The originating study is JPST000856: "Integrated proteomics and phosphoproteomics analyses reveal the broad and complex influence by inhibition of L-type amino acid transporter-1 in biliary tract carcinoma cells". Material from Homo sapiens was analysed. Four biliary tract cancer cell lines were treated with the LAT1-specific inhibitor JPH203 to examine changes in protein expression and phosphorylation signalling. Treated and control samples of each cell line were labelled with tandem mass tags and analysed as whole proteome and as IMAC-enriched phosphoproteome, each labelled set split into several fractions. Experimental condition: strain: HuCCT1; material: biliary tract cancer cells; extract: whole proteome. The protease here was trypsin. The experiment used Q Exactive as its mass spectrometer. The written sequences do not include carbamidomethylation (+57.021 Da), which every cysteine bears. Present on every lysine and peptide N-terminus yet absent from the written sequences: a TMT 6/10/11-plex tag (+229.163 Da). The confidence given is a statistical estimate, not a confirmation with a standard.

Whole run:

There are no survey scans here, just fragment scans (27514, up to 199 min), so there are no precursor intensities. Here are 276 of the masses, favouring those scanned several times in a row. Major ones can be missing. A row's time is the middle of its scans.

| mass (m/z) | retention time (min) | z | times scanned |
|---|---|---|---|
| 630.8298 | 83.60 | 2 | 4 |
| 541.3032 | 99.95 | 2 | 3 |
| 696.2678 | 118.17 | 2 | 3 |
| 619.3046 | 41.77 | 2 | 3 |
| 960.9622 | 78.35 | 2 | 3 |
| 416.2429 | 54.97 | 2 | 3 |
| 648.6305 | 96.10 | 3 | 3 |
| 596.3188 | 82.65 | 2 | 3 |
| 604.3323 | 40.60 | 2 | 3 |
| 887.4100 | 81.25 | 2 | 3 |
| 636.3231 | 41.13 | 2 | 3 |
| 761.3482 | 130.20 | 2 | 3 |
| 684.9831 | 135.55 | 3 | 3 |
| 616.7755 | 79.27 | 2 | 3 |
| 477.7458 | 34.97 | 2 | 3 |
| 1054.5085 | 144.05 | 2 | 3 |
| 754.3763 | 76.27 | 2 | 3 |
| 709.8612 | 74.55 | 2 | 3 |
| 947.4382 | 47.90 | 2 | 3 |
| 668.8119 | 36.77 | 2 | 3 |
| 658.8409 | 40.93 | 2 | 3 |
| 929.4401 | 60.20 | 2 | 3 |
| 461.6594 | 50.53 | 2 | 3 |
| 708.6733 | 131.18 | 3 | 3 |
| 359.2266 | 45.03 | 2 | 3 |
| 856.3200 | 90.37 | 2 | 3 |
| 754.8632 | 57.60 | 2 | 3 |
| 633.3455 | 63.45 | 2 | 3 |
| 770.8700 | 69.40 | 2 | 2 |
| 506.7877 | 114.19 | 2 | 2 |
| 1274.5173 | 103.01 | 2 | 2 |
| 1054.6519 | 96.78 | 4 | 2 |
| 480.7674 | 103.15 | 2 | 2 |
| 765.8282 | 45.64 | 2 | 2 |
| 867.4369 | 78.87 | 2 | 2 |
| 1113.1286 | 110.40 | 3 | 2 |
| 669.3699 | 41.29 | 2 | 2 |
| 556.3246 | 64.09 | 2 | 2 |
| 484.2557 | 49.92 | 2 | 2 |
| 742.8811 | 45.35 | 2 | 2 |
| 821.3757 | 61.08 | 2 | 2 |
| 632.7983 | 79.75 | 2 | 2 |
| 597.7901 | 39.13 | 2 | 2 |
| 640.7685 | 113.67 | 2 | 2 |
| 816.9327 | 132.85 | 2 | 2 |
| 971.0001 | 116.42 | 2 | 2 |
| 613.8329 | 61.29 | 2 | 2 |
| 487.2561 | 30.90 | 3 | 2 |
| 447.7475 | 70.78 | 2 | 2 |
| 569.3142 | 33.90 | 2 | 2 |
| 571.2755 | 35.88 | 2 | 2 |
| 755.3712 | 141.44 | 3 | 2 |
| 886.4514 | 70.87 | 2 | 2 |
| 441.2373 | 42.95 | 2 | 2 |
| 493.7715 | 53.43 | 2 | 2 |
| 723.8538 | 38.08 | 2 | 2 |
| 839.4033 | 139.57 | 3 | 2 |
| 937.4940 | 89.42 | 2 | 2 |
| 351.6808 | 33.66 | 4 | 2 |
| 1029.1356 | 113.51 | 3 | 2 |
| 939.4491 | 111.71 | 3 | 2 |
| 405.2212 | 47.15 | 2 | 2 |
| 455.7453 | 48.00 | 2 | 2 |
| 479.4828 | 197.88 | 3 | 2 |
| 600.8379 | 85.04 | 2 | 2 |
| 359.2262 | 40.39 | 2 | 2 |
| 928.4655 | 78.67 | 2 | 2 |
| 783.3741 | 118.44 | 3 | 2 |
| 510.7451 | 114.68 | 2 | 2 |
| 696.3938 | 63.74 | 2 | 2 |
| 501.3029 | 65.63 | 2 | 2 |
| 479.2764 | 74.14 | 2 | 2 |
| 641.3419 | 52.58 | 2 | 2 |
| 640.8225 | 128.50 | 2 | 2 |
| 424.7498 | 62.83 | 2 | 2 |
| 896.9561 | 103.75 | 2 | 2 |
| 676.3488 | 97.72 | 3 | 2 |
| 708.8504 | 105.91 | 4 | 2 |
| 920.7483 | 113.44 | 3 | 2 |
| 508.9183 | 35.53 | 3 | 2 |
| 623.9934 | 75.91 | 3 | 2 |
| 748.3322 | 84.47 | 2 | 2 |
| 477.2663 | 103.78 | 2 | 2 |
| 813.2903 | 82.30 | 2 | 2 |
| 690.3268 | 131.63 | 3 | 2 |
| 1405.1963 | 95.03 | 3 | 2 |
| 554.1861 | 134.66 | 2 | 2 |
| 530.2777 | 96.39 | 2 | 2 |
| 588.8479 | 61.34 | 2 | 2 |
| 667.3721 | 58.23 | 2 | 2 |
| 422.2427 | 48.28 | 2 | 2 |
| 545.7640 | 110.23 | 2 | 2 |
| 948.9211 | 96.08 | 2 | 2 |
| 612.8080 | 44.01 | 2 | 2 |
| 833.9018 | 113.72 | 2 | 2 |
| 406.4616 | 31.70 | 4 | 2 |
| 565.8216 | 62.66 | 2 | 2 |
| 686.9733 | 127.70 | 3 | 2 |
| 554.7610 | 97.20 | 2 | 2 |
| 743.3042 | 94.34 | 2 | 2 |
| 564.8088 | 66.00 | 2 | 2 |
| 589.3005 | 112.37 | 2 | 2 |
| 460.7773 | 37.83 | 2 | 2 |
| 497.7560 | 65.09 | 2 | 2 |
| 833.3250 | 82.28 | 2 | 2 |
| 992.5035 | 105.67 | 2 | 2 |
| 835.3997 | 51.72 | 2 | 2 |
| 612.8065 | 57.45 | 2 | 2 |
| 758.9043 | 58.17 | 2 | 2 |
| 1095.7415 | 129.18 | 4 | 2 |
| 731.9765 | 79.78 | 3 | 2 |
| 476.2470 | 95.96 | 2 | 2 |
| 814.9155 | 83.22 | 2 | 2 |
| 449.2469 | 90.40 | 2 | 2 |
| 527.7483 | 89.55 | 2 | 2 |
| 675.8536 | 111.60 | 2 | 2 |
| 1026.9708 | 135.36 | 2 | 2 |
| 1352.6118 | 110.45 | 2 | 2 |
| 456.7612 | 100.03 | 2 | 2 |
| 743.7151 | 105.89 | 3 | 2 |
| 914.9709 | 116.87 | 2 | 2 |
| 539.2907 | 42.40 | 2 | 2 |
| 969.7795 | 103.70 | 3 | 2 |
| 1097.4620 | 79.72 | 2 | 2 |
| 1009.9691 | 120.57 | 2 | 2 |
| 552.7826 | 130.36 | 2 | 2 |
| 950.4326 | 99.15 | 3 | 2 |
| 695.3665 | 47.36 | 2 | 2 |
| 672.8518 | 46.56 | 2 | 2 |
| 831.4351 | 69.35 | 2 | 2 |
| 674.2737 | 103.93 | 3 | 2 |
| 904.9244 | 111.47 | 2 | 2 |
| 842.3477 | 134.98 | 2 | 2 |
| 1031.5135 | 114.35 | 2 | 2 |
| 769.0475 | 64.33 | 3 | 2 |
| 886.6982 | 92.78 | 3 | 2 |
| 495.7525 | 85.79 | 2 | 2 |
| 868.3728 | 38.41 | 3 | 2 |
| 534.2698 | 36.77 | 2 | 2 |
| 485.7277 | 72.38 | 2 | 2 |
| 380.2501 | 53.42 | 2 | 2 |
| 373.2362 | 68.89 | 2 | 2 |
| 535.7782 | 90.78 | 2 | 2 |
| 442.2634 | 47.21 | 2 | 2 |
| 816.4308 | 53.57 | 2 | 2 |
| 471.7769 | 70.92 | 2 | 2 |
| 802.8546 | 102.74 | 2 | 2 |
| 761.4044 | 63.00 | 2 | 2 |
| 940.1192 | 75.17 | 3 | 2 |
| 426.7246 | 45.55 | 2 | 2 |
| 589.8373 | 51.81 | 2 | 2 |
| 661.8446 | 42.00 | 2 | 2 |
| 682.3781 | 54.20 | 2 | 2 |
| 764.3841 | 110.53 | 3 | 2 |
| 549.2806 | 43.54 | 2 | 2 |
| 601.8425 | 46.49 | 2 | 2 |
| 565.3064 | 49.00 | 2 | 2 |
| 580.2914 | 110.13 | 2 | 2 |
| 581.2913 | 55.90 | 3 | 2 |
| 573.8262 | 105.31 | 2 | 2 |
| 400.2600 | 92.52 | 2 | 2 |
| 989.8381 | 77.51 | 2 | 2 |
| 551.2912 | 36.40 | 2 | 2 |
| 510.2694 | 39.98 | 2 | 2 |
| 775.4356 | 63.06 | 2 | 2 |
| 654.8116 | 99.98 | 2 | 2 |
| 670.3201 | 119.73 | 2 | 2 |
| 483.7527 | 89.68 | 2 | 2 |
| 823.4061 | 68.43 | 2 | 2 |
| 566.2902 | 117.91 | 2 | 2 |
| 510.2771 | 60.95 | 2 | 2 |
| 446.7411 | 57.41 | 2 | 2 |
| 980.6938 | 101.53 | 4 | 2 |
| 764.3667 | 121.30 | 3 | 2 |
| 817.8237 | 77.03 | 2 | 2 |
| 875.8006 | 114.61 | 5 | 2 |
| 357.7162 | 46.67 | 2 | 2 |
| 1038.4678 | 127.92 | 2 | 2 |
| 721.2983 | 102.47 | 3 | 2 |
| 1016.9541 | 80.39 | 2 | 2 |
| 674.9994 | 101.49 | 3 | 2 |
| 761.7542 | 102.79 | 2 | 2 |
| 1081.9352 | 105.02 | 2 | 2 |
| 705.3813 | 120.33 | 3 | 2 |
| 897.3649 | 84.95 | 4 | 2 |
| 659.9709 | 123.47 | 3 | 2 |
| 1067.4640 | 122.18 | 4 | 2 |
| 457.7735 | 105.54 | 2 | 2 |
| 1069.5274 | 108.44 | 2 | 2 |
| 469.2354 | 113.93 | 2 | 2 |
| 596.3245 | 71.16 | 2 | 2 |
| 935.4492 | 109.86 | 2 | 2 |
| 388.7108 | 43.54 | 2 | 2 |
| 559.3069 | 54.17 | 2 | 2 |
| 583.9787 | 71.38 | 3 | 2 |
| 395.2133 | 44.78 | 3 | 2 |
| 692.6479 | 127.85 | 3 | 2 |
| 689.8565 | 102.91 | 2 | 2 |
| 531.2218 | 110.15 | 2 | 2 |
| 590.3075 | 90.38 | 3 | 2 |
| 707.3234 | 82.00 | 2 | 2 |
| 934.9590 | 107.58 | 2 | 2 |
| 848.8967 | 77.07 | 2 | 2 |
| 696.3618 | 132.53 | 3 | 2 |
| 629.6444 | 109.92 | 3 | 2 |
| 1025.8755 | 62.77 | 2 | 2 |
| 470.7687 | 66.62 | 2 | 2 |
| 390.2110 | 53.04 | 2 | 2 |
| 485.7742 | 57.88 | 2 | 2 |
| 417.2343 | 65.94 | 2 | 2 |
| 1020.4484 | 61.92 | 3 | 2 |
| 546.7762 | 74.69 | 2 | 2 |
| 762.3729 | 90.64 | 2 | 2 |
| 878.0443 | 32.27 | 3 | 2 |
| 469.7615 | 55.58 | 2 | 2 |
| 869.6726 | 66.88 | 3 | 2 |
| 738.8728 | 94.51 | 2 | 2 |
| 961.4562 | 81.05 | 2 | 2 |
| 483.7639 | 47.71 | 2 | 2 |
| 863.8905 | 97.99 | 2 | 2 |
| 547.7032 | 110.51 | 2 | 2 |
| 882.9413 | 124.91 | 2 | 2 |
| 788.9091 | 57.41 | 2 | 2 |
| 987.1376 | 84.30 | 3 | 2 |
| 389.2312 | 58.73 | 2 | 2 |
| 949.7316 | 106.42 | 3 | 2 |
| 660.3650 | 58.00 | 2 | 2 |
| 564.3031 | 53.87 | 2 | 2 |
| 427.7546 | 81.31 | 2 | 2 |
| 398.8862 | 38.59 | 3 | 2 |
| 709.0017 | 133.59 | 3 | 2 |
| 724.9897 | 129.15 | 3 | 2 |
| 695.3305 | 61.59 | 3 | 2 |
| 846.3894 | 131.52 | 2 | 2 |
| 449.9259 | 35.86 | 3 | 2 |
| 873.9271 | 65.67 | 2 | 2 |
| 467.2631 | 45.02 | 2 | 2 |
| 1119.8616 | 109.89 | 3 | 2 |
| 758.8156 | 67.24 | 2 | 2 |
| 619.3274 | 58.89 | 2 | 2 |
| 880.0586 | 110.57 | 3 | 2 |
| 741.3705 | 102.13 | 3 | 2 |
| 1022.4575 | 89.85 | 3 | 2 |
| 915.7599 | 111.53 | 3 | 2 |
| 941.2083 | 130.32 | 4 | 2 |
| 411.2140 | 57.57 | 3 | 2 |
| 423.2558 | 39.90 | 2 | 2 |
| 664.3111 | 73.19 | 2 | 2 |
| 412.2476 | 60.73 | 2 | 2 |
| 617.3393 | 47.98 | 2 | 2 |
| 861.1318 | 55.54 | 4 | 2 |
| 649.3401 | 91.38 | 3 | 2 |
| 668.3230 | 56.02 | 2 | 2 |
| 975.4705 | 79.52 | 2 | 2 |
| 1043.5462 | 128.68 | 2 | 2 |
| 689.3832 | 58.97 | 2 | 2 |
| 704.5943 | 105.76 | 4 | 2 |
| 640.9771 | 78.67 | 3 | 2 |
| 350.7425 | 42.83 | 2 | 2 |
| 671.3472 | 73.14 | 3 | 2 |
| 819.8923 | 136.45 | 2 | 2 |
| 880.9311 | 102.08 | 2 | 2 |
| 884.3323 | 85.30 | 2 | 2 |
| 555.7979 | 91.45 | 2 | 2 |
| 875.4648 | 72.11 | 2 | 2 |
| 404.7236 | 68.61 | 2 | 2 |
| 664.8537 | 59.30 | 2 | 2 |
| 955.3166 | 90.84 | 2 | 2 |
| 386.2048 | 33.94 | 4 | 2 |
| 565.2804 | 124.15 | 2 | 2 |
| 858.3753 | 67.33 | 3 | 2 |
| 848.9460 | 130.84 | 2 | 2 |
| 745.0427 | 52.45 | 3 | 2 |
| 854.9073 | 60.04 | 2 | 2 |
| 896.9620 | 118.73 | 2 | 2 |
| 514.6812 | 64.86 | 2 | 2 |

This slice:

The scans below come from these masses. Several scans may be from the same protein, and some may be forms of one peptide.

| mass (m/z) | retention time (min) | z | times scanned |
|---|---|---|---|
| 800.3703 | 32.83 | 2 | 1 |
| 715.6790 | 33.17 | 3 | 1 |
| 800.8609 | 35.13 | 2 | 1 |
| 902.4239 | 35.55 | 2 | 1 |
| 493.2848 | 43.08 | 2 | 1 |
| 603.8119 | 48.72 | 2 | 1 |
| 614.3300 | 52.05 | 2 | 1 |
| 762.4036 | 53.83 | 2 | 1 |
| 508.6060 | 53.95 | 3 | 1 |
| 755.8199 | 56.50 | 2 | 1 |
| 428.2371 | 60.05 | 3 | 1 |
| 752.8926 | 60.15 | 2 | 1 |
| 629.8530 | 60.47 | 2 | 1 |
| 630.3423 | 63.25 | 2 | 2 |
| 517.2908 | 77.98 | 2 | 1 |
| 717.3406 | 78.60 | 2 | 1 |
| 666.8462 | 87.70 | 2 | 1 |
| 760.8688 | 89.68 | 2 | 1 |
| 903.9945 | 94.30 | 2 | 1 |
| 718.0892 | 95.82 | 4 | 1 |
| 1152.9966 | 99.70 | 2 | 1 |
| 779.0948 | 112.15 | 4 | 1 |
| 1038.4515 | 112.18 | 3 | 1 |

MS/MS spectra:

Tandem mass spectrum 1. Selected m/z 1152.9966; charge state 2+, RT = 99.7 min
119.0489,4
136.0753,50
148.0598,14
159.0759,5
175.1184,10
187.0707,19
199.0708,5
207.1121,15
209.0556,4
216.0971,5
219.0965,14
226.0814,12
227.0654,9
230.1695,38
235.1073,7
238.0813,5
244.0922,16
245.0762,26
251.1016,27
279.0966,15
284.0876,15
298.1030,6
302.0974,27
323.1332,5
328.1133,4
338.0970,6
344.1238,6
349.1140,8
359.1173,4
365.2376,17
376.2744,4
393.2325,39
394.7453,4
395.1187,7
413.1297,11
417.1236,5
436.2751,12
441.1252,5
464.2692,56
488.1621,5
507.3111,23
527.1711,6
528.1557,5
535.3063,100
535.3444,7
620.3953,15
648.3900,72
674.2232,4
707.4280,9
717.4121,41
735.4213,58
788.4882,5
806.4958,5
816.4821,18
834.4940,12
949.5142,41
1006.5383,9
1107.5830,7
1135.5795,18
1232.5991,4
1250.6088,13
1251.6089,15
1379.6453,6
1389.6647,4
Fragment assignments: 535.31 b3 | 648.39 b4 | 735.42 b5 | 464.27 b2 | 136.08 imm(Y) | 949.51 b7 | 717.41 b5-H2O | 393.23 b1 | 230.17 whole tag | 251.10 internal DY-CO | 302.10 internal DGE | 245.08 internal ED | 507.31 a3 | 187.07 internal GE | 1135.58 b9 | 816.48 b6-H2O | 365.24 a1 | 244.09 internal EN | 620.40 a4 | 279.10 internal DY | 284.09 internal DGE-H2O | 207.11 internal YA-CO | 1251.61 b10 M+1 | 148.06 y1 | 219.10 y2 | 1250.61 b10 | 226.08 internal EN-H2O | 834.49 b6 | 436.28 a2 | 227.07 internal ED-H2O | 707.43 a5 | 1006.54 b8 | 235.11 internal YA | 1107.58 a9 | 1379.65 b11 | 417.12 internal DGED | 159.08 internal GE-CO | 216.10 internal EN-CO | 488.16 internal EDEN | 806.50 a6 | 1232.60 b10-H2O | 359.12 internal DEN
First choice: YAALSVDGEDENEGEDYAE
ID confidence: confident
Other possibilities: none
From: Eukaryotic translation initiation factor 4B (EIF4B, P23588)

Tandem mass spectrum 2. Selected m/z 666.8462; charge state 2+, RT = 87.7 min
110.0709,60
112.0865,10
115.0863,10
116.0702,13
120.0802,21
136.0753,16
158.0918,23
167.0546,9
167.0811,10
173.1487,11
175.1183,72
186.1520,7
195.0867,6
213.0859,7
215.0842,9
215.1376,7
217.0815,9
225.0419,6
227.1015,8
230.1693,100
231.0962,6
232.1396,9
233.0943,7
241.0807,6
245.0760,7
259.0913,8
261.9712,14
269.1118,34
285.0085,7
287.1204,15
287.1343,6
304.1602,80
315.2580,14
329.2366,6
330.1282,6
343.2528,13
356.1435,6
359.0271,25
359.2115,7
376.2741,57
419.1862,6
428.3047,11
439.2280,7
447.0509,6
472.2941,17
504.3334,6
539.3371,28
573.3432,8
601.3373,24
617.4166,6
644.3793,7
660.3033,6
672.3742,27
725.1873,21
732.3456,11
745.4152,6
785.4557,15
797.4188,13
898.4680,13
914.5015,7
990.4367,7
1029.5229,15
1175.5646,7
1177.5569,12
Fragment assignments: 230.17 whole tag | 304.16 y2 | 175.12 y1 | 672.37 b4 | 601.34 b3 | 158.09 y1-NH3 | 472.29 b2 | 1029.52 b7 | 785.46 b5 | 315.26 a1 | 343.25 b1 | 732.35 y6 | 112.09 imm(R-NH3) | 573.34 a3 | 914.50 b6 | 644.38 a4 | 990.44 y8 | 287.13 y2-NH3 | 330.13 internal Q(deam)EA | 419.19 y3
First choice: LQ(deam)EALEDER
ID confidence: confident
Other possibilities: none
From: Switch-associated protein 70 (SWAP70, Q9UH65)

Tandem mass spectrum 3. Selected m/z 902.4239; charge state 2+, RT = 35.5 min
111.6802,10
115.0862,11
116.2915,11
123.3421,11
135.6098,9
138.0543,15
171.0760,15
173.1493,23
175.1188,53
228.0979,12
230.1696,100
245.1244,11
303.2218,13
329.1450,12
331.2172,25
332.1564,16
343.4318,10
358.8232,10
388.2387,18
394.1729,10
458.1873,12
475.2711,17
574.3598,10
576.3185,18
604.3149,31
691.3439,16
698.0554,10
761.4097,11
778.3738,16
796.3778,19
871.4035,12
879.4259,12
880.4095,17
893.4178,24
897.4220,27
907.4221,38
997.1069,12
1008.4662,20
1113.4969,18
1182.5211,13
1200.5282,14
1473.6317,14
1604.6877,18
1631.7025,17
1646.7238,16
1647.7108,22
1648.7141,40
Fragment assignments: 230.17 whole tag | 175.12 y1 | 907.42 b7 | 604.31 b4 | 897.42 y9 | 331.22 b1 | 893.42 parent-H2O++ | 1008.47 b8 | 796.38 y8 | 388.24 b2 | 1113.50 y11 | 576.32 a4 | 475.27 b3 | 880.41 y9-NH3 | 778.37 b6 | 332.16 y3-NH3 | 691.34 b5 | 1200.53 y12 | 1473.63 y15 | 303.22 a1 | 1182.52 y12-H2O | 879.43 y9-H2O | 245.12 y2-NH3
First choice: TGSESSQ(deam)TGTSTTSSR
ID confidence: confident
Other possibilities: none
From: Eukaryotic translation initiation factor 4B (EIF4B, P23588)

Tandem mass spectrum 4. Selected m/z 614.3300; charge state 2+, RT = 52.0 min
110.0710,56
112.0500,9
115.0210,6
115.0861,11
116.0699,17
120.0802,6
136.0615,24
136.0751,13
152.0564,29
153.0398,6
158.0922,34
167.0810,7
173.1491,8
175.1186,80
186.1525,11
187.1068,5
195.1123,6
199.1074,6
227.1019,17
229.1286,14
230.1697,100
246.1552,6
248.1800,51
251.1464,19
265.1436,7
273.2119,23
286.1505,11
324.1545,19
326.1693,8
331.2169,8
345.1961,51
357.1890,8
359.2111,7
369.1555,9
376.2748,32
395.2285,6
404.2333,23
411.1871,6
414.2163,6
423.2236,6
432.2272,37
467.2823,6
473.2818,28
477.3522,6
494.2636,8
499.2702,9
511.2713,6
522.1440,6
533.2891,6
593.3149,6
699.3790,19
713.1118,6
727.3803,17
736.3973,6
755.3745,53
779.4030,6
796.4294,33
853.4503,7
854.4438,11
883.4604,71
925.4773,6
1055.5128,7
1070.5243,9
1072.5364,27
Fragment assignments: 230.17 whole tag | 175.12 y1 | 883.46 y9 | 755.37 b5 | 345.20 b1 | 432.23 b2 | 158.09 y1-NH3 | 796.43 y8 | 473.28 y5 | 404.23 a2 | 324.15 internal PPE | 699.38 y7 | 227.10 internal PE | 727.38 a5 | 229.13 y2-NH3 | 854.44 b6 | 286.15 y3-NH3 | 357.19 y4-NH3 | 326.17 internal PEV | 195.11 internal PP | 779.40 y8-NH3 | 925.48 b7 | 246.16 y2 | 414.22 b2-H2O | 199.11 internal PE-CO | 411.19 internal SPPE | 423.22 internal PPEV | 511.27 b3-H2O
First choice: DSPPEVAGAR
ID confidence: confident
Other possibilities: none
From: Probable arginine--tRNA ligase, mitochondrial (RARS2, Q5T160)

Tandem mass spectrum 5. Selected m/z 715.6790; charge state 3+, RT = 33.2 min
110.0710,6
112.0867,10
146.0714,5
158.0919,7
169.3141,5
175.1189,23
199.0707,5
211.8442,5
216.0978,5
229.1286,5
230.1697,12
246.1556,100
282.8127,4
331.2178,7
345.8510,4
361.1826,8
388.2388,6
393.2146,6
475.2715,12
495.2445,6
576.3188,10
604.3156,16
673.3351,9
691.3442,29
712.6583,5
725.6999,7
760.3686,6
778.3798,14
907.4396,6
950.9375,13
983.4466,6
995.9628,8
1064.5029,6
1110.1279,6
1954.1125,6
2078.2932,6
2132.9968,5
Compared with scan 3, this peptide measures about 341.18 Da heavier. The peaks in common include that scan's b1, b2, b3, b4, b5, b6 and y1.
Fragment assignments: 246.16 y2 | 691.34 b5 | 175.12 y1 | 604.32 b4 | 778.38 b6 | 230.17 whole tag | 475.27 b3 | 112.09 imm(R-NH3) | 576.32 a4 | 673.34 b5-H2O | 361.18 y3 | 158.09 y1-NH3 | 331.22 b1 | 760.37 b6-H2O | 388.24 b2 | 1064.50 b9 | 229.13 y2-NH3 | 216.10 internal SQ
First choice: TGSESSQTGTSTTSSRN(deam)AR
ID confidence: likely
Other possibilities: TGSESSQ(deam)TGTSTTSSRNAR [unlikely]; TGSESSQTGTSTTSSRNAR with an M+1 precursor [unlikely]
Deamidation and a 13C precursor both add about 1 Da.
From: Eukaryotic translation initiation factor 4B (EIF4B, P23588)

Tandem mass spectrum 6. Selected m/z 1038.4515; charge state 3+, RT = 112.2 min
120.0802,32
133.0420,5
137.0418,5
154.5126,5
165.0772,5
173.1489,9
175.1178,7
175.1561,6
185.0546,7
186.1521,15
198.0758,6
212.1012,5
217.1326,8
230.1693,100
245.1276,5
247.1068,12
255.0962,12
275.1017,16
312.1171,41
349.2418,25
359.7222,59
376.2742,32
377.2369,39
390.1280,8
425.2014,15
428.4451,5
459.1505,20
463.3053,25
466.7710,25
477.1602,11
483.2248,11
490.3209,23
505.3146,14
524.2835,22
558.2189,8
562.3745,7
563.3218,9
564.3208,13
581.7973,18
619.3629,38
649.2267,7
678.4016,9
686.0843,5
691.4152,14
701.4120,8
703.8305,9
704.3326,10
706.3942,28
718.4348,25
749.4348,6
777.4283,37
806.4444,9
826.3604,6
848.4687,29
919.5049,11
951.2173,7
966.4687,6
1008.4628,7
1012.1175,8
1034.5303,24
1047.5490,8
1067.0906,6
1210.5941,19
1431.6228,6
Fragment assignments: 230.17 whole tag | 359.72 y4++ | 377.24 b1 | 619.36 b3 | 777.43 b5 | 120.08 imm(F) | 376.27 y1 | 848.47 b6 | 706.39 b4 | 349.24 a1 | 466.77 y6++ | 718.43 y4 | 1034.53 b8 | 490.32 b2 | 524.28 y7++ | 581.80 y8++ | 505.31 y2 | 919.50 b7 | 704.33 y10++ M+1 | 703.83 y10++ | 678.40 a4 | 1047.55 y7 | 701.41 y4-NH3 | 749.43 a5
First choice: FLESAAADFS(ph)DEDEDDDVDGREK
ID confidence: confident
Other possibilities: none
From: Striatin (STRN, O43815)

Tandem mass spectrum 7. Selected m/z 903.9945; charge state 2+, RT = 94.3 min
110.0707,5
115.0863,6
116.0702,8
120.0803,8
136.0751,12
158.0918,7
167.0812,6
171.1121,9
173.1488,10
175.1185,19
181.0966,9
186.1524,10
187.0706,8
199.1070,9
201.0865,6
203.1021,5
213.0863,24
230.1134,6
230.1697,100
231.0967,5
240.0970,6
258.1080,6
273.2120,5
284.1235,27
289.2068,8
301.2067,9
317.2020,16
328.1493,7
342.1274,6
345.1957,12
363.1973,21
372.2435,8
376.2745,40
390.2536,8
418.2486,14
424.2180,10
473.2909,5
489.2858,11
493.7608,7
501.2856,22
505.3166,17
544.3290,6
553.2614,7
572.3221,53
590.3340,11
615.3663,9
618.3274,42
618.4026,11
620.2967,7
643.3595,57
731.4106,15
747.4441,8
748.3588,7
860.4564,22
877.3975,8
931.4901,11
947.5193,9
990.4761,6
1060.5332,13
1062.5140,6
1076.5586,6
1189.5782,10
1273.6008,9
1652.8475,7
Fragment assignments: 230.17 whole tag | 618.33 b4 | 376.27 y1 | 860.46 b6 | 505.32 y2 | 317.20 b1 | 731.41 b5 | 418.25 b2 | 1060.53 b8 | 590.33 a4 | 489.29 b3 | 618.40 y3 | 931.49 b7 | 1189.58 b9 | 947.52 y6 | 747.44 y4 | 390.25 a2 | 289.21 a1 | 1076.56 y7
First choice: STAELEAEELEK
ID confidence: confident
Other possibilities: none
From: Targeting protein for Xklp2 (TPX2, Q9ULW0)

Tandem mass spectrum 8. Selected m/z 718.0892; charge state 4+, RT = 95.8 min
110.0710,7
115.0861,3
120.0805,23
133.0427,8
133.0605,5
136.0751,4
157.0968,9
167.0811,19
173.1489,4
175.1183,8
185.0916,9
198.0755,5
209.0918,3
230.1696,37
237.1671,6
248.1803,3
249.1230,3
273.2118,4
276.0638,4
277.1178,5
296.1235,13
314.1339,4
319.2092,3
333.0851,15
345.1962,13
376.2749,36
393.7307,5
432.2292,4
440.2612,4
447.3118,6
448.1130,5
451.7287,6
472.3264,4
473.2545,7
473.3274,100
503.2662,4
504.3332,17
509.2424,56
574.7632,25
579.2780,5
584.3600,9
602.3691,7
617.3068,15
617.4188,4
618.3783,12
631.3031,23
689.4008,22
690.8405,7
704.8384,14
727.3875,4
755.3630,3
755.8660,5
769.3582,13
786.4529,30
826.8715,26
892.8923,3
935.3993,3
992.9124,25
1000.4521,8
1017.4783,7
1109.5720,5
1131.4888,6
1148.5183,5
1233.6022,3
Fragment assignments: 473.33 y2 | 509.24 b7++ | 230.17 whole tag | 376.27 y1 | 786.45 y5 | 826.87 b12++ | 992.91 b15++ | 574.76 b8++ | 631.30 b9++ | 120.08 imm(F) | 689.40 y4 | 167.08 internal PS-H2O | 333.09 internal DCG | 704.84 b10++ | 345.20 b1 | 296.12 internal PSE-H2O | 769.36 b11++ | 185.09 internal PS | 157.10 internal PS-CO | 584.36 y3-H2O | 1000.45 b7-NH3 | 133.04 imm(C(cam)) | 1017.48 b7 | 602.37 y3 | 451.73 b6++ | 237.17 y2++ | 1131.49 b8-NH3 | 393.73 y5++ | 448.11 internal DCGD | 1148.52 b8 | 277.12 internal FE | 503.27 b3 | 314.13 internal PSE | 276.06 internal DC | 432.23 b2 | 249.12 internal FE-CO | 935.40 b14++
First choice: DSAQRDDMIFEDCGDVPSEPK
ID confidence: confident
Other possibilities: none
From: Sodium/potassium-transporting ATPase subunit beta-1 (ATP1B1, P05026)

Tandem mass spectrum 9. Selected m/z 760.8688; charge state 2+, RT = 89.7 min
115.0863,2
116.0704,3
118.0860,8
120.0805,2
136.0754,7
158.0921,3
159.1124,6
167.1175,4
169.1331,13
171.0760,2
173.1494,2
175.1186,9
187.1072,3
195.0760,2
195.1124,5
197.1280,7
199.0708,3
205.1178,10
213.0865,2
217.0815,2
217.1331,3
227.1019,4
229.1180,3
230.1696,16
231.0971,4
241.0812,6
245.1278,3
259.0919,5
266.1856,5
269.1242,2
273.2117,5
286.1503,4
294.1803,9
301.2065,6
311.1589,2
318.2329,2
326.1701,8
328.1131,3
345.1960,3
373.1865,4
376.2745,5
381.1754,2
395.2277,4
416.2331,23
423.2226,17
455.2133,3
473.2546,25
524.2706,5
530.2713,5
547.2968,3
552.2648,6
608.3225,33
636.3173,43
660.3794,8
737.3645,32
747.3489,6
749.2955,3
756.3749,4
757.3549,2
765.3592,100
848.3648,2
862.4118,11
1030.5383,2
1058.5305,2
Fragment assignments: 765.36 b5 | 636.32 b4 | 608.32 a4 | 737.36 a5 | 473.25 b3 | 416.23 b2 | 423.22 internal EPPV | 230.17 whole tag | 169.13 internal PV-CO | 862.41 b6 | 205.12 y2 | 294.18 internal PPV | 326.17 internal PVQ(deam) | 118.09 y1 | 197.13 internal PV | 136.08 imm(Y) | 747.35 b5-H2O | 241.08 internal Q(deam)E-H2O | 301.21 b1 | 552.26 internal PPVQ(deam)E | 195.11 internal PP | 259.09 internal Q(deam)E | 273.21 a1 | 756.37 y7 | 167.12 internal PP-CO | 231.10 internal Q(deam)E-CO | 227.10 internal EP | 199.07 internal ES-H2O | 187.11 y2-H2O | 229.12 internal VQ(deam) | 455.21 internal PVQ(deam)E | 1030.54 a8 | 1058.53 b8 | 217.08 internal ES
First choice: ADGYEPPVQ(deam)ESV
ID confidence: probable
Other possibilities: none
From: Small ribosomal subunit protein eS1 (RPS3A, P61247)

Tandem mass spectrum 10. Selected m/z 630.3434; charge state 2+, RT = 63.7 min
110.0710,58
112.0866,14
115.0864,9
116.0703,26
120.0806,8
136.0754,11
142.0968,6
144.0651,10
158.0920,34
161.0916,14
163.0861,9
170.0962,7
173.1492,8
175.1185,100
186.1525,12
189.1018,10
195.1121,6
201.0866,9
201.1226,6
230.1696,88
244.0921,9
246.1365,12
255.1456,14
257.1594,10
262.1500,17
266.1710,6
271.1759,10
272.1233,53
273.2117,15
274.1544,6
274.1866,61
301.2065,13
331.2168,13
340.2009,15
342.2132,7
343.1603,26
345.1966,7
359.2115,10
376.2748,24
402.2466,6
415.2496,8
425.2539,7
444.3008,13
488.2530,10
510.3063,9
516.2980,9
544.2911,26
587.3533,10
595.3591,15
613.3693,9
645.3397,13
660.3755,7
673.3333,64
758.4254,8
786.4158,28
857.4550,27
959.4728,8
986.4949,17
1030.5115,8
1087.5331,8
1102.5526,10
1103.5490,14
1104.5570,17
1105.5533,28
Fragment assignments: 175.12 y1 | 230.17 whole tag | 673.33 b4 | 274.19 y2 | 158.09 y1-NH3 | 786.42 b5 | 857.46 b6 | 544.29 b3 | 986.49 b7 | 273.21 a1 | 112.09 imm(R-NH3) | 645.34 a4 | 301.21 b1 | 257.16 y2-NH3 | 587.35 y5 | 516.30 a3 | 959.47 y8 | 415.25 b2 | 758.43 a5
First choice: ANEEIAQ(deam)VR
ID confidence: confident
Other possibilities: none
From: Transforming acidic coiled-coil-containing protein 3 (TACC3, Q9Y6A5) (or a close relative)

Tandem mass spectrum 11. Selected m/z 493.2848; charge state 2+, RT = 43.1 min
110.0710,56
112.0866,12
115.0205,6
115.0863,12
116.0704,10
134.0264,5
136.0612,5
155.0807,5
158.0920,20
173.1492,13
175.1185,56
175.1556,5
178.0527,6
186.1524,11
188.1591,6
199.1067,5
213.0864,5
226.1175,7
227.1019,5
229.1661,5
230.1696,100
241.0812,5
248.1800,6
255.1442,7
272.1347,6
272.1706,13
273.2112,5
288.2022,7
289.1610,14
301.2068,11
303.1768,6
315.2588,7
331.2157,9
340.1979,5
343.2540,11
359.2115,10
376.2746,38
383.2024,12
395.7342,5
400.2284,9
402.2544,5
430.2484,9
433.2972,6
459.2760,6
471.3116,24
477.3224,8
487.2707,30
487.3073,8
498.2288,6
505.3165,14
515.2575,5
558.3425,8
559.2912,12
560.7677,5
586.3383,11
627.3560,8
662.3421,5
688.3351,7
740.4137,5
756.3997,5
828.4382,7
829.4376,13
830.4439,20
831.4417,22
Fragment assignments: 230.17 whole tag | 175.12 y1 | 487.27 b2 | 158.09 y1-NH3 | 112.09 imm(R-NH3) | 383.20 y4-NH3 | 586.34 b3 | 359.21 b1 | 400.23 y4 | 331.22 a1 | 558.34 a3 | 627.36 y6 | 226.12 internal PGA | 459.28 a2 | 303.18 y3 | 740.41 b5
First choice: EQVPGAR
ID confidence: confident
Other possibilities: none
From: StAR-related lipid transfer protein 13 (STARD13, Q9Y3M8)

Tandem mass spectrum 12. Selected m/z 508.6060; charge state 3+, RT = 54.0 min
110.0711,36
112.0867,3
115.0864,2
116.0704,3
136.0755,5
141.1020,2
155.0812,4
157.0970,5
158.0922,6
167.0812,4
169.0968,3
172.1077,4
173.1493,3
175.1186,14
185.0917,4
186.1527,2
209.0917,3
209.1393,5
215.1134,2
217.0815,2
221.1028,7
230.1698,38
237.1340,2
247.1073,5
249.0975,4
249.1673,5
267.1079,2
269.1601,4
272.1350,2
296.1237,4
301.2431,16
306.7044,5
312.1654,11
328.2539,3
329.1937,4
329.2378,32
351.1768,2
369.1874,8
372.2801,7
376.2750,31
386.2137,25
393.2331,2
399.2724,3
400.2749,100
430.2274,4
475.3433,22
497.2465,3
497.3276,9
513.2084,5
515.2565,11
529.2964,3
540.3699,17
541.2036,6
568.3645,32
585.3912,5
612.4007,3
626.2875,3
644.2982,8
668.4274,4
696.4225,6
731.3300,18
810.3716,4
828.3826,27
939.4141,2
Fragment assignments: 400.27 b2 | 230.17 whole tag | 329.24 b1 | 568.36 b4 | 828.38 y8 | 386.21 y4 | 731.33 y7 | 540.37 a4 | 301.24 a1 | 175.12 y1 | 312.17 y3-NH3 | 515.26 y5 | 497.33 b3 | 369.19 y4-NH3 | 644.30 y6 | 372.28 a2 | 158.09 y1-NH3 | 696.42 b5 | 157.10 internal PS-CO | 155.08 internal GP | 668.43 a5 | 167.08 internal PS-H2O | 329.19 y3 | 185.09 internal PS | 810.37 y8-H2O | 112.09 imm(R-NH3) | 497.25 y5-H2O | 626.29 y6-H2O | 169.10 internal AP | 215.11 y2-NH3 | 217.08 internal SE | 939.41 y9-NH3 | 141.10 internal AP-CO
First choice: VAPAQPSEEGPGR
ID confidence: confident
Other possibilities: none
From: Eukaryotic translation initiation factor 4B (EIF4B, P23588)

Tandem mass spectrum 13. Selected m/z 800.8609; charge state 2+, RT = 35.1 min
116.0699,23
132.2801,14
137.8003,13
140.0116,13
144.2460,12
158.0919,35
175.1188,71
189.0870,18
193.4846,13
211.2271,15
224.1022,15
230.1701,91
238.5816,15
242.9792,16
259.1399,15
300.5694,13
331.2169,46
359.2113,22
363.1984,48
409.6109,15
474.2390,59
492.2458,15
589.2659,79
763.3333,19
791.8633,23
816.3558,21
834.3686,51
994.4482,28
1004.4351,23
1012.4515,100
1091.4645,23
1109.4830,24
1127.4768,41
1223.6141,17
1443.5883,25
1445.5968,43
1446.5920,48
Fragment assignments: 1012.45 y10 | 230.17 whole tag | 589.27 b3 | 175.12 y1 | 474.24 b2 | 834.37 b6 | 363.20 y3 | 331.22 a1 | 1127.48 y11 | 158.09 y1-NH3 | 994.45 y10-H2O | 1109.48 b9 | 791.86 parent-H2O++ | 1004.44 b8-H2O | 1091.46 b9-H2O | 359.21 b1 | 816.36 b6-H2O | 763.33 b5 | 189.09 internal ST | 259.14 y2-NH3 | 492.25 y4
First choice: EDDSSASTSQ(deam)STR
ID confidence: confident
Other possibilities: none
From: Eukaryotic translation initiation factor 4B (EIF4B, P23588)

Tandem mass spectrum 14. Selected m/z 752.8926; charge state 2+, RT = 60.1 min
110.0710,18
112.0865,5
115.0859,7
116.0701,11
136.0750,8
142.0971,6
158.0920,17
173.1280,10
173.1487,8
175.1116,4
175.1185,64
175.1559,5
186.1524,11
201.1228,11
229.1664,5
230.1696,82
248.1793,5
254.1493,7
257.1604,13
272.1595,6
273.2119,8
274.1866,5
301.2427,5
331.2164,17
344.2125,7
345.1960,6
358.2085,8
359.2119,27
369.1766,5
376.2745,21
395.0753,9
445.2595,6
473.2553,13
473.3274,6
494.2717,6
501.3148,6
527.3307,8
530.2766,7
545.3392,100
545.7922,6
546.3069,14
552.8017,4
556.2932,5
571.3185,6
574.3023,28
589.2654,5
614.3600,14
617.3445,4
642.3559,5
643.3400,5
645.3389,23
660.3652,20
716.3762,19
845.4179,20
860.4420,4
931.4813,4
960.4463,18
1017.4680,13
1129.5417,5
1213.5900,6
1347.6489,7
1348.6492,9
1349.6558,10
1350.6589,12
Fragment assignments: 545.34 y5 | 230.17 whole tag | 175.12 y1 | 574.30 b3 | 359.21 b1 | 645.34 b4 | 845.42 b6 | 660.37 y6 | 716.38 b5 | 960.45 b7 | 158.09 y1-NH3 | 331.22 a1 | 546.31 a3 | 1017.47 b8 | 257.16 y2-NH3 | 473.26 b2 | 201.12 internal TV | 173.13 internal TV-CO | 527.33 y5-H2O | 358.21 y3-NH3 | 254.15 internal GLT-H2O | 1213.59 b10-H2O | 272.16 internal GLT | 445.26 a2 | 112.09 imm(R-NH3) | 642.36 y6-H2O | 643.34 y6-NH3 | 274.19 y2 | 556.29 b3-H2O | 1129.54 y11-NH3 | 931.48 y9 | 617.34 a4 | 860.44 y8
First choice: ENTAAEN(deam)GLTVR
ID confidence: confident
Other possibilities: none
From: General transcription factor 3C polypeptide 1 (GTF3C1, Q12789)

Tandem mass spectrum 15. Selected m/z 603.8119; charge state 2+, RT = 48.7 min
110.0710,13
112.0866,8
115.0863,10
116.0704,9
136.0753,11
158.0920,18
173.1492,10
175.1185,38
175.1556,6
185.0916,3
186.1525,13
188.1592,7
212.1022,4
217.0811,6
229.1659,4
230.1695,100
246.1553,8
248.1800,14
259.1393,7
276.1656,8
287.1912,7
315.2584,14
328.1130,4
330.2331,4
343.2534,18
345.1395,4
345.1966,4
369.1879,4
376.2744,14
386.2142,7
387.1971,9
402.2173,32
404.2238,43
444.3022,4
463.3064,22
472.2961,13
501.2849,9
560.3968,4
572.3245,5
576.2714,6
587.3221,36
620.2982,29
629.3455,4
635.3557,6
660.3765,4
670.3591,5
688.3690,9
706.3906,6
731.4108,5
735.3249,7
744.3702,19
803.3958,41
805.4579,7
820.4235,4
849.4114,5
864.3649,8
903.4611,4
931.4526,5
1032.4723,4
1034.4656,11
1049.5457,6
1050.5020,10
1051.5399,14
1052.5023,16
Fragment assignments: 230.17 whole tag | 404.22 y3 | 803.40 b5 | 175.12 y1 | 587.32 b3 | 620.30 y5 | 158.09 y1-NH3 | 343.25 b1 | 315.26 a1 | 472.30 b2 | 688.37 b4 | 387.20 y3-NH3 | 276.17 y2 | 864.36 y7 | 112.09 imm(R-NH3) | 735.32 y6 | 259.14 y2-NH3 | 386.21 y3-H2O | 217.08 internal DT | 670.36 b4-H2O | 931.45 b6 | 660.38 a4 | 903.46 a6 | 444.30 a2 | 345.14 internal TDQ
First choice: LEDTDQTR
ID confidence: confident
Other possibilities: none
From: Nondiscriminating glutamyl-tRNA synthetase EARS2, mitochondrial (EARS2, Q5JPH6)

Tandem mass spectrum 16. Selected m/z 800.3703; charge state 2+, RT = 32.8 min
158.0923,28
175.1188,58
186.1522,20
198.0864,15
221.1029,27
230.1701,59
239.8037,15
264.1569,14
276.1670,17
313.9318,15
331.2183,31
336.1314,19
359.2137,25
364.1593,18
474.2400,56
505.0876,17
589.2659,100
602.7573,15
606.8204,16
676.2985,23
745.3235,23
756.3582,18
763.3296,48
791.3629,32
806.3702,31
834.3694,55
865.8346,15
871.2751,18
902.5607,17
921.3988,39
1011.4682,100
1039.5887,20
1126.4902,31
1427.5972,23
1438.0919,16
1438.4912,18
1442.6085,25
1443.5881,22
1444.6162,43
Relative to scan 13, this peptide measures about 0.98 Da lighter. Recurring here: that scan's b1, b2, b3, b5, b6 and y1. Shifted by that mass: that scan's y10 to 1011.47, y11 to 1126.49.
Fragment assignments: 589.27 b3 | 1011.47 y10 | 230.17 whole tag | 175.12 y1 | 474.24 b2 | 834.37 b6 | 763.33 b5 | 921.40 b7 | 791.36 parent-H2O++ | 1126.49 y11 | 806.37 a6 | 331.22 a1 | 158.09 y1-NH3 | 359.21 b1 | 676.30 b4 | 745.32 b5-H2O | 276.17 y2
First choice: EDDSSASTSQSTR
ID confidence: confident
Other possibilities: none
From: Eukaryotic translation initiation factor 4B (EIF4B, P23588)

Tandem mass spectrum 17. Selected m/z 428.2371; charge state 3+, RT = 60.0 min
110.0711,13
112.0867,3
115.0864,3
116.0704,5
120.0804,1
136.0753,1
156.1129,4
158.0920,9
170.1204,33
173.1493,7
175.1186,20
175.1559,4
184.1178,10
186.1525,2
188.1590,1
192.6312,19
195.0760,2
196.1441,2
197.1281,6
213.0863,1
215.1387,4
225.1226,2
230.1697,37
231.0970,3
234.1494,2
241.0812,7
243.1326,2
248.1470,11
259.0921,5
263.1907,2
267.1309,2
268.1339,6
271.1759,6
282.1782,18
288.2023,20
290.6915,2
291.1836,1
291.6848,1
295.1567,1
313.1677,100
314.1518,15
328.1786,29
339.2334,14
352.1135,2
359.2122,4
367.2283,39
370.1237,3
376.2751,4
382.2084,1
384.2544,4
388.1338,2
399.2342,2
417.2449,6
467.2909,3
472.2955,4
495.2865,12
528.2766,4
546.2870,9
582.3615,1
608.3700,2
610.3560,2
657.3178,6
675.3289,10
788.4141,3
Fragment assignments: 367.23 b1 | 230.17 whole tag | 288.20 y2 | 175.12 y1 | 339.23 a1 | 110.07 imm(H) | 495.29 b2 | 248.15 b2++ | 184.12 b1++ | 675.33 y5 | 546.29 y4 | 158.09 y1-NH3 | 417.24 y3 | 271.18 y2-NH3 | 657.32 y5-H2O | 528.28 y4-H2O | 467.29 a2 | 788.41 y6 | 370.12 internal EEE-H2O | 112.09 imm(R-NH3) | 388.13 internal EEE | 608.37 b3 | 399.23 y3-H2O
First choice: HQLEEELR
ID confidence: confident
Other possibilities: none
From: Targeting protein for Xklp2 (TPX2, Q9ULW0)

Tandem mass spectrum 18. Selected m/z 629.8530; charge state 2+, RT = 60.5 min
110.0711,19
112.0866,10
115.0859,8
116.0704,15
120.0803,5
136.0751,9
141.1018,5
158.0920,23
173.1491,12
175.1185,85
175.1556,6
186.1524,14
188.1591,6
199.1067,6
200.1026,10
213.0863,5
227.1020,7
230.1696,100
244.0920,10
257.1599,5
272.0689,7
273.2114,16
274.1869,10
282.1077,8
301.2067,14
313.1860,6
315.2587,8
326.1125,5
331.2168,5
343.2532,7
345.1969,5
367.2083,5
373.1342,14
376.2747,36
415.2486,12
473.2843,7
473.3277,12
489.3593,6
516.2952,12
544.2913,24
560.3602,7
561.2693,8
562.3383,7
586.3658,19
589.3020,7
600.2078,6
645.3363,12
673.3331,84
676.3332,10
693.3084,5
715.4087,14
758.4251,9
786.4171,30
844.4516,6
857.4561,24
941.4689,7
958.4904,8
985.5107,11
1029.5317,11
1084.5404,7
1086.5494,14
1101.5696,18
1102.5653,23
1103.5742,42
Relative to scan 10, the neutral mass is about 0.98 Da lighter. The peaks in common include scan 10's b1, b2, b3, b4, b5, b6, y1 and y2. Shifted by that mass: scan 10's b7 to 985.51, y5 to 586.37, y8 to 958.49.
Fragment assignments: 230.17 whole tag | 175.12 y1 | 673.33 b4 | 786.42 b5 | 544.29 b3 | 857.46 b6 | 158.09 y1-NH3 | 586.37 y5 | 273.21 a1 | 373.13 internal NEE | 301.21 b1 | 715.41 y6 | 415.25 b2 | 645.34 a4 | 516.30 a3 | 985.51 b7 | 244.09 internal NE | 274.19 y2 | 200.10 internal AQ | 112.09 imm(R-NH3) | 758.43 a5 | 958.49 y8 | 941.47 y8-NH3 | 473.28 y4 | 844.45 y7 | 313.19 internal IAQ | 257.16 y2-NH3
First choice: ANEEIAQVR
ID confidence: confident
Other possibilities: none
From: Transforming acidic coiled-coil-containing protein 3 (TACC3, Q9Y6A5) (or a close relative)

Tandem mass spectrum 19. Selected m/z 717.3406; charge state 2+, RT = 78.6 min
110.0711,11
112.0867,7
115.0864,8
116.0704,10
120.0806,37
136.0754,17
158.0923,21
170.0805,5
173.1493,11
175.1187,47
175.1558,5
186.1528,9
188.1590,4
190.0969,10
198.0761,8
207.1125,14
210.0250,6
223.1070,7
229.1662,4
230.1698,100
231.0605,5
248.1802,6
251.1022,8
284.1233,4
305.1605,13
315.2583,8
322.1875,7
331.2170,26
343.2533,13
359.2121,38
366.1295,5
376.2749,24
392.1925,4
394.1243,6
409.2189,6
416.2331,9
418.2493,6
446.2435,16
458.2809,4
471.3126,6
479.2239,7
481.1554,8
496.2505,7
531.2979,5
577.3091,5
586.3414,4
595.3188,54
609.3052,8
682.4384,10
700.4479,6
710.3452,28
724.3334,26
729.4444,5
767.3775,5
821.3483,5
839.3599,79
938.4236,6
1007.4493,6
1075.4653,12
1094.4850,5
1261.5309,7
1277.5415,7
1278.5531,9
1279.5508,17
Fragment assignments: 230.17 whole tag | 839.36 b5 | 595.32 y5 | 175.12 y1 | 359.21 b1 | 120.08 imm(F) | 710.35 y6 | 724.33 b4 | 331.22 a1 | 158.09 y1-NH3 | 136.08 imm(Y) | 446.24 b2 | 305.16 y2-NH3 | 1075.47 y9 | 609.31 b3 | 251.10 internal SY | 481.16 internal SYDD | 112.09 imm(R-NH3) | 223.11 internal SY-CO | 479.22 y4-NH3 | 496.25 y4 | 322.19 y2 | 938.42 b6 | 1007.45 b7-H2O | 394.12 internal YDD | 409.22 y3 | 418.25 a2 | 366.13 internal SYD | 577.31 y5-H2O | 231.06 internal DD | 1094.49 b8-H2O | 821.35 b5-H2O | 392.19 y3-NH3
First choice: ESYDDVSSFR
ID confidence: confident
Other possibilities: none
From: Probable rRNA-processing protein EBP2 (EBNA1BP2, Q99848)

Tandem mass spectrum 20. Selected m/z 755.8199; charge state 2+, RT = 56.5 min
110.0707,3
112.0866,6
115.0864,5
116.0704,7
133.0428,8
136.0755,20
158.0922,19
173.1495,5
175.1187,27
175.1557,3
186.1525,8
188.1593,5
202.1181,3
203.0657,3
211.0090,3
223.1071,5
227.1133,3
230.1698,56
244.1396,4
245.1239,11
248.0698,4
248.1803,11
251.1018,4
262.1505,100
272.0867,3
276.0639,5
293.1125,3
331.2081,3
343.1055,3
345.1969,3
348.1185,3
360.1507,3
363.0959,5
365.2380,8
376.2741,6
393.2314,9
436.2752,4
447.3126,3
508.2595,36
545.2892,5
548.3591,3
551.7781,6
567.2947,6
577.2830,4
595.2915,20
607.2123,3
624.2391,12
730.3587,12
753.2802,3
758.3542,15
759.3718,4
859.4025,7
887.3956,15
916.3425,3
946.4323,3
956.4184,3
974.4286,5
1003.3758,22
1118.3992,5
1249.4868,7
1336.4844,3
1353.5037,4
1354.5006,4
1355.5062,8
Fragment assignments: 262.15 y2 | 230.17 whole tag | 508.26 b2 | 175.12 y1 | 1003.38 y8 | 136.08 imm(Y) | 595.29 b3 | 158.09 y1-NH3 | 758.35 b4 | 887.40 b5 | 730.36 a4 | 624.24 y5 | 245.12 y2-NH3 | 393.23 b1 | 365.24 a1 | 133.04 imm(C(cam)) | 859.40 a5 | 1249.49 b8 | 567.29 a3 | 112.09 imm(R-NH3) | 974.43 b6 | 363.10 internal SCD | 1118.40 y9 | 223.11 internal SY-CO | 276.06 internal CD | 244.14 y2-H2O | 251.10 internal SY | 248.07 internal SC | 577.28 b3-H2O | 360.15 y3-NH3 | 946.43 a6 | 956.42 b6-H2O | 607.21 y5-NH3 | 916.34 y7 | 753.28 y6 | 203.07 internal DS | 293.11 internal YE
First choice: YDSYESCDSR
ID confidence: confident
Other possibilities: none
From: A-kinase anchor protein 8-like (AKAP8L, Q9ULX6)

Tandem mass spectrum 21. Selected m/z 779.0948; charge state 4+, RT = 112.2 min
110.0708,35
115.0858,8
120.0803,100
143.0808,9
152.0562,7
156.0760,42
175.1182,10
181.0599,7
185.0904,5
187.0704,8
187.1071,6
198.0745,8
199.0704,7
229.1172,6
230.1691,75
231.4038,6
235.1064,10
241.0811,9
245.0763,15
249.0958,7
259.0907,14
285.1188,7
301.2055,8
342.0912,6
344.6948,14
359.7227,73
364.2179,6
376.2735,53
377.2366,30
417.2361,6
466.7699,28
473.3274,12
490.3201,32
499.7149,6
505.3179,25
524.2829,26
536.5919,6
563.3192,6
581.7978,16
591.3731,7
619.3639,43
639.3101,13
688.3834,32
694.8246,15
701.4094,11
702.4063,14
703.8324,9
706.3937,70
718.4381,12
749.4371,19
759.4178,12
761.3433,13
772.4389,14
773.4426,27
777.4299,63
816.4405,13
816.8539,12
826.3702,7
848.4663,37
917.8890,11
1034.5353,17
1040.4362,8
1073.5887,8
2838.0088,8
The same neutral mass as scan 6, at another charge and at about the same time. Shared peaks include scan 6's y1, y2, y4, y4++, y6++, y7++, y8++ and y10++.
Fragment assignments: 120.08 imm(F) | 230.17 whole tag | 359.72 y4++ | 706.39 b4 | 777.43 b5 | 376.27 y1 | 619.36 b3 | 848.47 b6 | 490.32 b2 | 688.38 b4-H2O | 377.24 b1 | 466.77 y6++ | 524.28 y7++ | 505.32 y2 | 749.44 a5 | 1034.54 b8 | 581.80 y8++ | 245.08 internal DE | 694.82 y10-H2O++ | 816.44 y5-NH3 | 761.34 y11++ | 639.31 y9++ | 759.42 b5-H2O | 718.44 y4 | 816.85 y12-H2O++ | 701.41 y4-NH3 | 917.89 y14-H3PO4++ | 143.08 internal AA | 703.83 y10++ | 115.09 internal AA-CO | 187.07 internal AD | 591.37 a3 | 417.24 y5++
First choice: FLESAAADFS(ph)DEDEDDDVDGREK
ID confidence: confident
Other possibilities: none
From: Striatin (STRN, O43815)

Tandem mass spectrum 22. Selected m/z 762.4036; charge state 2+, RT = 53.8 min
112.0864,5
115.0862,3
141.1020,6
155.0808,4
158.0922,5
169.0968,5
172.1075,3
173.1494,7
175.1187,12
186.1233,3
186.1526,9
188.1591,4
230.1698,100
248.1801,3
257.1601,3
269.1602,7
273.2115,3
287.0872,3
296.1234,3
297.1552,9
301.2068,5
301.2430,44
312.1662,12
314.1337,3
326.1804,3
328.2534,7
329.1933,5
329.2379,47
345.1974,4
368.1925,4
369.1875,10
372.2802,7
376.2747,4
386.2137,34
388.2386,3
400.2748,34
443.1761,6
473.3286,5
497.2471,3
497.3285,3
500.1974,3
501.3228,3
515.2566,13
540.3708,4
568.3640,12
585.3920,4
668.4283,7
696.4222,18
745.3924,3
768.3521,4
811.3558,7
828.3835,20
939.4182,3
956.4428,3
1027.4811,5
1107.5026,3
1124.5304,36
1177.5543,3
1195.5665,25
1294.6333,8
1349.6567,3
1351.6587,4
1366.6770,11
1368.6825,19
The same neutral mass as scan 12, at another charge and at about the same time. Shared peaks include that scan's b3, b4, b5, y1, y3, y4, y5 and y8.
Fragment assignments: 230.17 whole tag | 329.24 b1 | 301.24 a1 | 1124.53 y11 | 386.21 y4 | 400.27 b2 | 1195.57 y12 | 828.38 y8 | 696.42 b5 | 515.26 y5 | 175.12 y1 | 312.17 y3-NH3 | 568.36 b4 | 369.19 y4-NH3 | 297.16 internal PAQ | 372.28 a2 | 811.36 y8-NH3 | 668.43 a5 | 443.18 internal PSEE | 141.10 internal AP-CO | 158.09 y1-NH3 | 169.10 internal AP | 329.19 y3 | 112.09 imm(R-NH3) | 1027.48 y10 | 368.19 internal APAQ | 155.08 internal GP | 540.37 a4 | 296.12 internal PSE-H2O | 1177.55 y12-H2O | 497.25 y5-H2O | 1107.50 y11-NH3 | 500.20 internal PSEEG | 314.13 internal PSE | 497.33 b3 | 956.44 y9 | 939.42 y9-NH3
First choice: VAPAQPSEEGPGR
ID confidence: confident
Other possibilities: none
From: Eukaryotic translation initiation factor 4B (EIF4B, P23588)

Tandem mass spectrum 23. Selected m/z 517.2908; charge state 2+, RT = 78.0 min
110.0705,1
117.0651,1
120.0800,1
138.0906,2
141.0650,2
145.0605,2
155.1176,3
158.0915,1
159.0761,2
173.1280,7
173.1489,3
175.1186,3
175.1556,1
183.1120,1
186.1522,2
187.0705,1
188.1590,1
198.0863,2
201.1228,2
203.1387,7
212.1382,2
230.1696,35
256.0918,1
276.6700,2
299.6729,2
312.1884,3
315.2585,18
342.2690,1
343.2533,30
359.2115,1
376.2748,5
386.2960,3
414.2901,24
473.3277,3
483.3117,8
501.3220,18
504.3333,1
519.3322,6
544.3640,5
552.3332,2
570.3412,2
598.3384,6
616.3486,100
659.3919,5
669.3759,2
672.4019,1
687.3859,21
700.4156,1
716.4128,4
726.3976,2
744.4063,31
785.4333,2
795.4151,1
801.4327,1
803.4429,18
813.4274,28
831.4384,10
Fragment assignments: 616.35 b4 | 230.17 whole tag | 744.41 b6 | 343.25 b1 | 813.43 b7-H2O | 414.29 b2 | 687.39 b5 | 501.32 b3 | 315.26 a1 | 803.44 a7 | 831.44 b7 | 483.31 b3-H2O | 173.13 internal SI-CO | 203.14 y2 | 598.34 b4-H2O | 659.39 a5 | 716.41 a6 | 386.30 a2 | 473.33 a3 | 201.12 internal SI | 159.08 internal AS | 726.40 b6-H2O | 669.38 b5-H2O | 145.06 internal GS | 141.07 internal AS-H2O | 187.07 internal N(deam)A | 117.07 internal GS-CO | 183.11 internal SI-H2O
First choice: IASN(deam)AGSIA
ID confidence: confident
Other possibilities: none
From: Large ribosomal subunit protein uL14 (RPL23, P62829)

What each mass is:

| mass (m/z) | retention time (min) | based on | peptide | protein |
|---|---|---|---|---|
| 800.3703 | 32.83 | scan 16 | EDDSSASTSQSTR | EIF4B |
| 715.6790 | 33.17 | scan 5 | TGSESSQTGTSTTSSRN(deam)AR (uncertain) | EIF4B |
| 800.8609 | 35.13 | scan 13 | EDDSSASTSQ(deam)STR | EIF4B |
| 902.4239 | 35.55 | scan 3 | TGSESSQ(deam)TGTSTTSSR | EIF4B |
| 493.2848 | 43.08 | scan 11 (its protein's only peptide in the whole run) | EQVPGAR | STARD13 (rests on one peptide) |
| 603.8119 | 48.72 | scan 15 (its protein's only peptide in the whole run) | LEDTDQTR | EARS2 (rests on one peptide) |
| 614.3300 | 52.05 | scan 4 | DSPPEVAGAR | RARS2 |
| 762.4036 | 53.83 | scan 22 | VAPAQPSEEGPGR | EIF4B |
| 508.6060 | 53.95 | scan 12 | VAPAQPSEEGPGR | EIF4B |
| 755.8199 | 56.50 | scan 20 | YDSYESCDSR | AKAP8L |
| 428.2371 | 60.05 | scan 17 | HQLEEELR | TPX2 |
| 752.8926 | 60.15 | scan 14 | ENTAAEN(deam)GLTVR | GTF3C1 |
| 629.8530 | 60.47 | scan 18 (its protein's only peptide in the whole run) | ANEEIAQVR | TACC3 (or a close relative) (rests on one peptide) |
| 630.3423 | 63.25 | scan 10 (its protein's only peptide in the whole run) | ANEEIAQ(deam)VR | TACC3 (or a close relative) (rests on one peptide) |
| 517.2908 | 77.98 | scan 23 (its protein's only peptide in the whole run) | IASN(deam)AGSIA | RPL23 (rests on one peptide) |
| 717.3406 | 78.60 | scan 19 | ESYDDVSSFR | EBNA1BP2 |
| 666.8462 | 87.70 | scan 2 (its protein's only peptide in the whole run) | LQ(deam)EALEDER | SWAP70 (rests on one peptide) |
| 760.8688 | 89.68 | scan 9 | ADGYEPPVQ(deam)ESV | RPS3A |
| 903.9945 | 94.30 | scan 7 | STAELEAEELEK | TPX2 |
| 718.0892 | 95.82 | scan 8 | DSAQRDDMIFEDCGDVPSEPK | ATP1B1 |
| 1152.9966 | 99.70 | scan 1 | YAALSVDGEDENEGEDYAE | EIF4B |
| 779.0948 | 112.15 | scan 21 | FLESAAADFS(ph)DEDEDDDVDGREK | STRN |
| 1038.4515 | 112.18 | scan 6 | FLESAAADFS(ph)DEDEDDDVDGREK | STRN |

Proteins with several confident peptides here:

- Scans 1, 3, 5, 12, 13, 16 and 22: 5 peptides of Eukaryotic translation initiation factor 4B (EIF4B, P23588). These scans cover residues 344-356, 420-438, 512-524 and 593-611 of its 611 residues.
- Scans 7 and 17: 2 peptides of Targeting protein for Xklp2 (TPX2, Q9ULW0). These scans cover residues 385-396 and 610-617 of its 747 residues.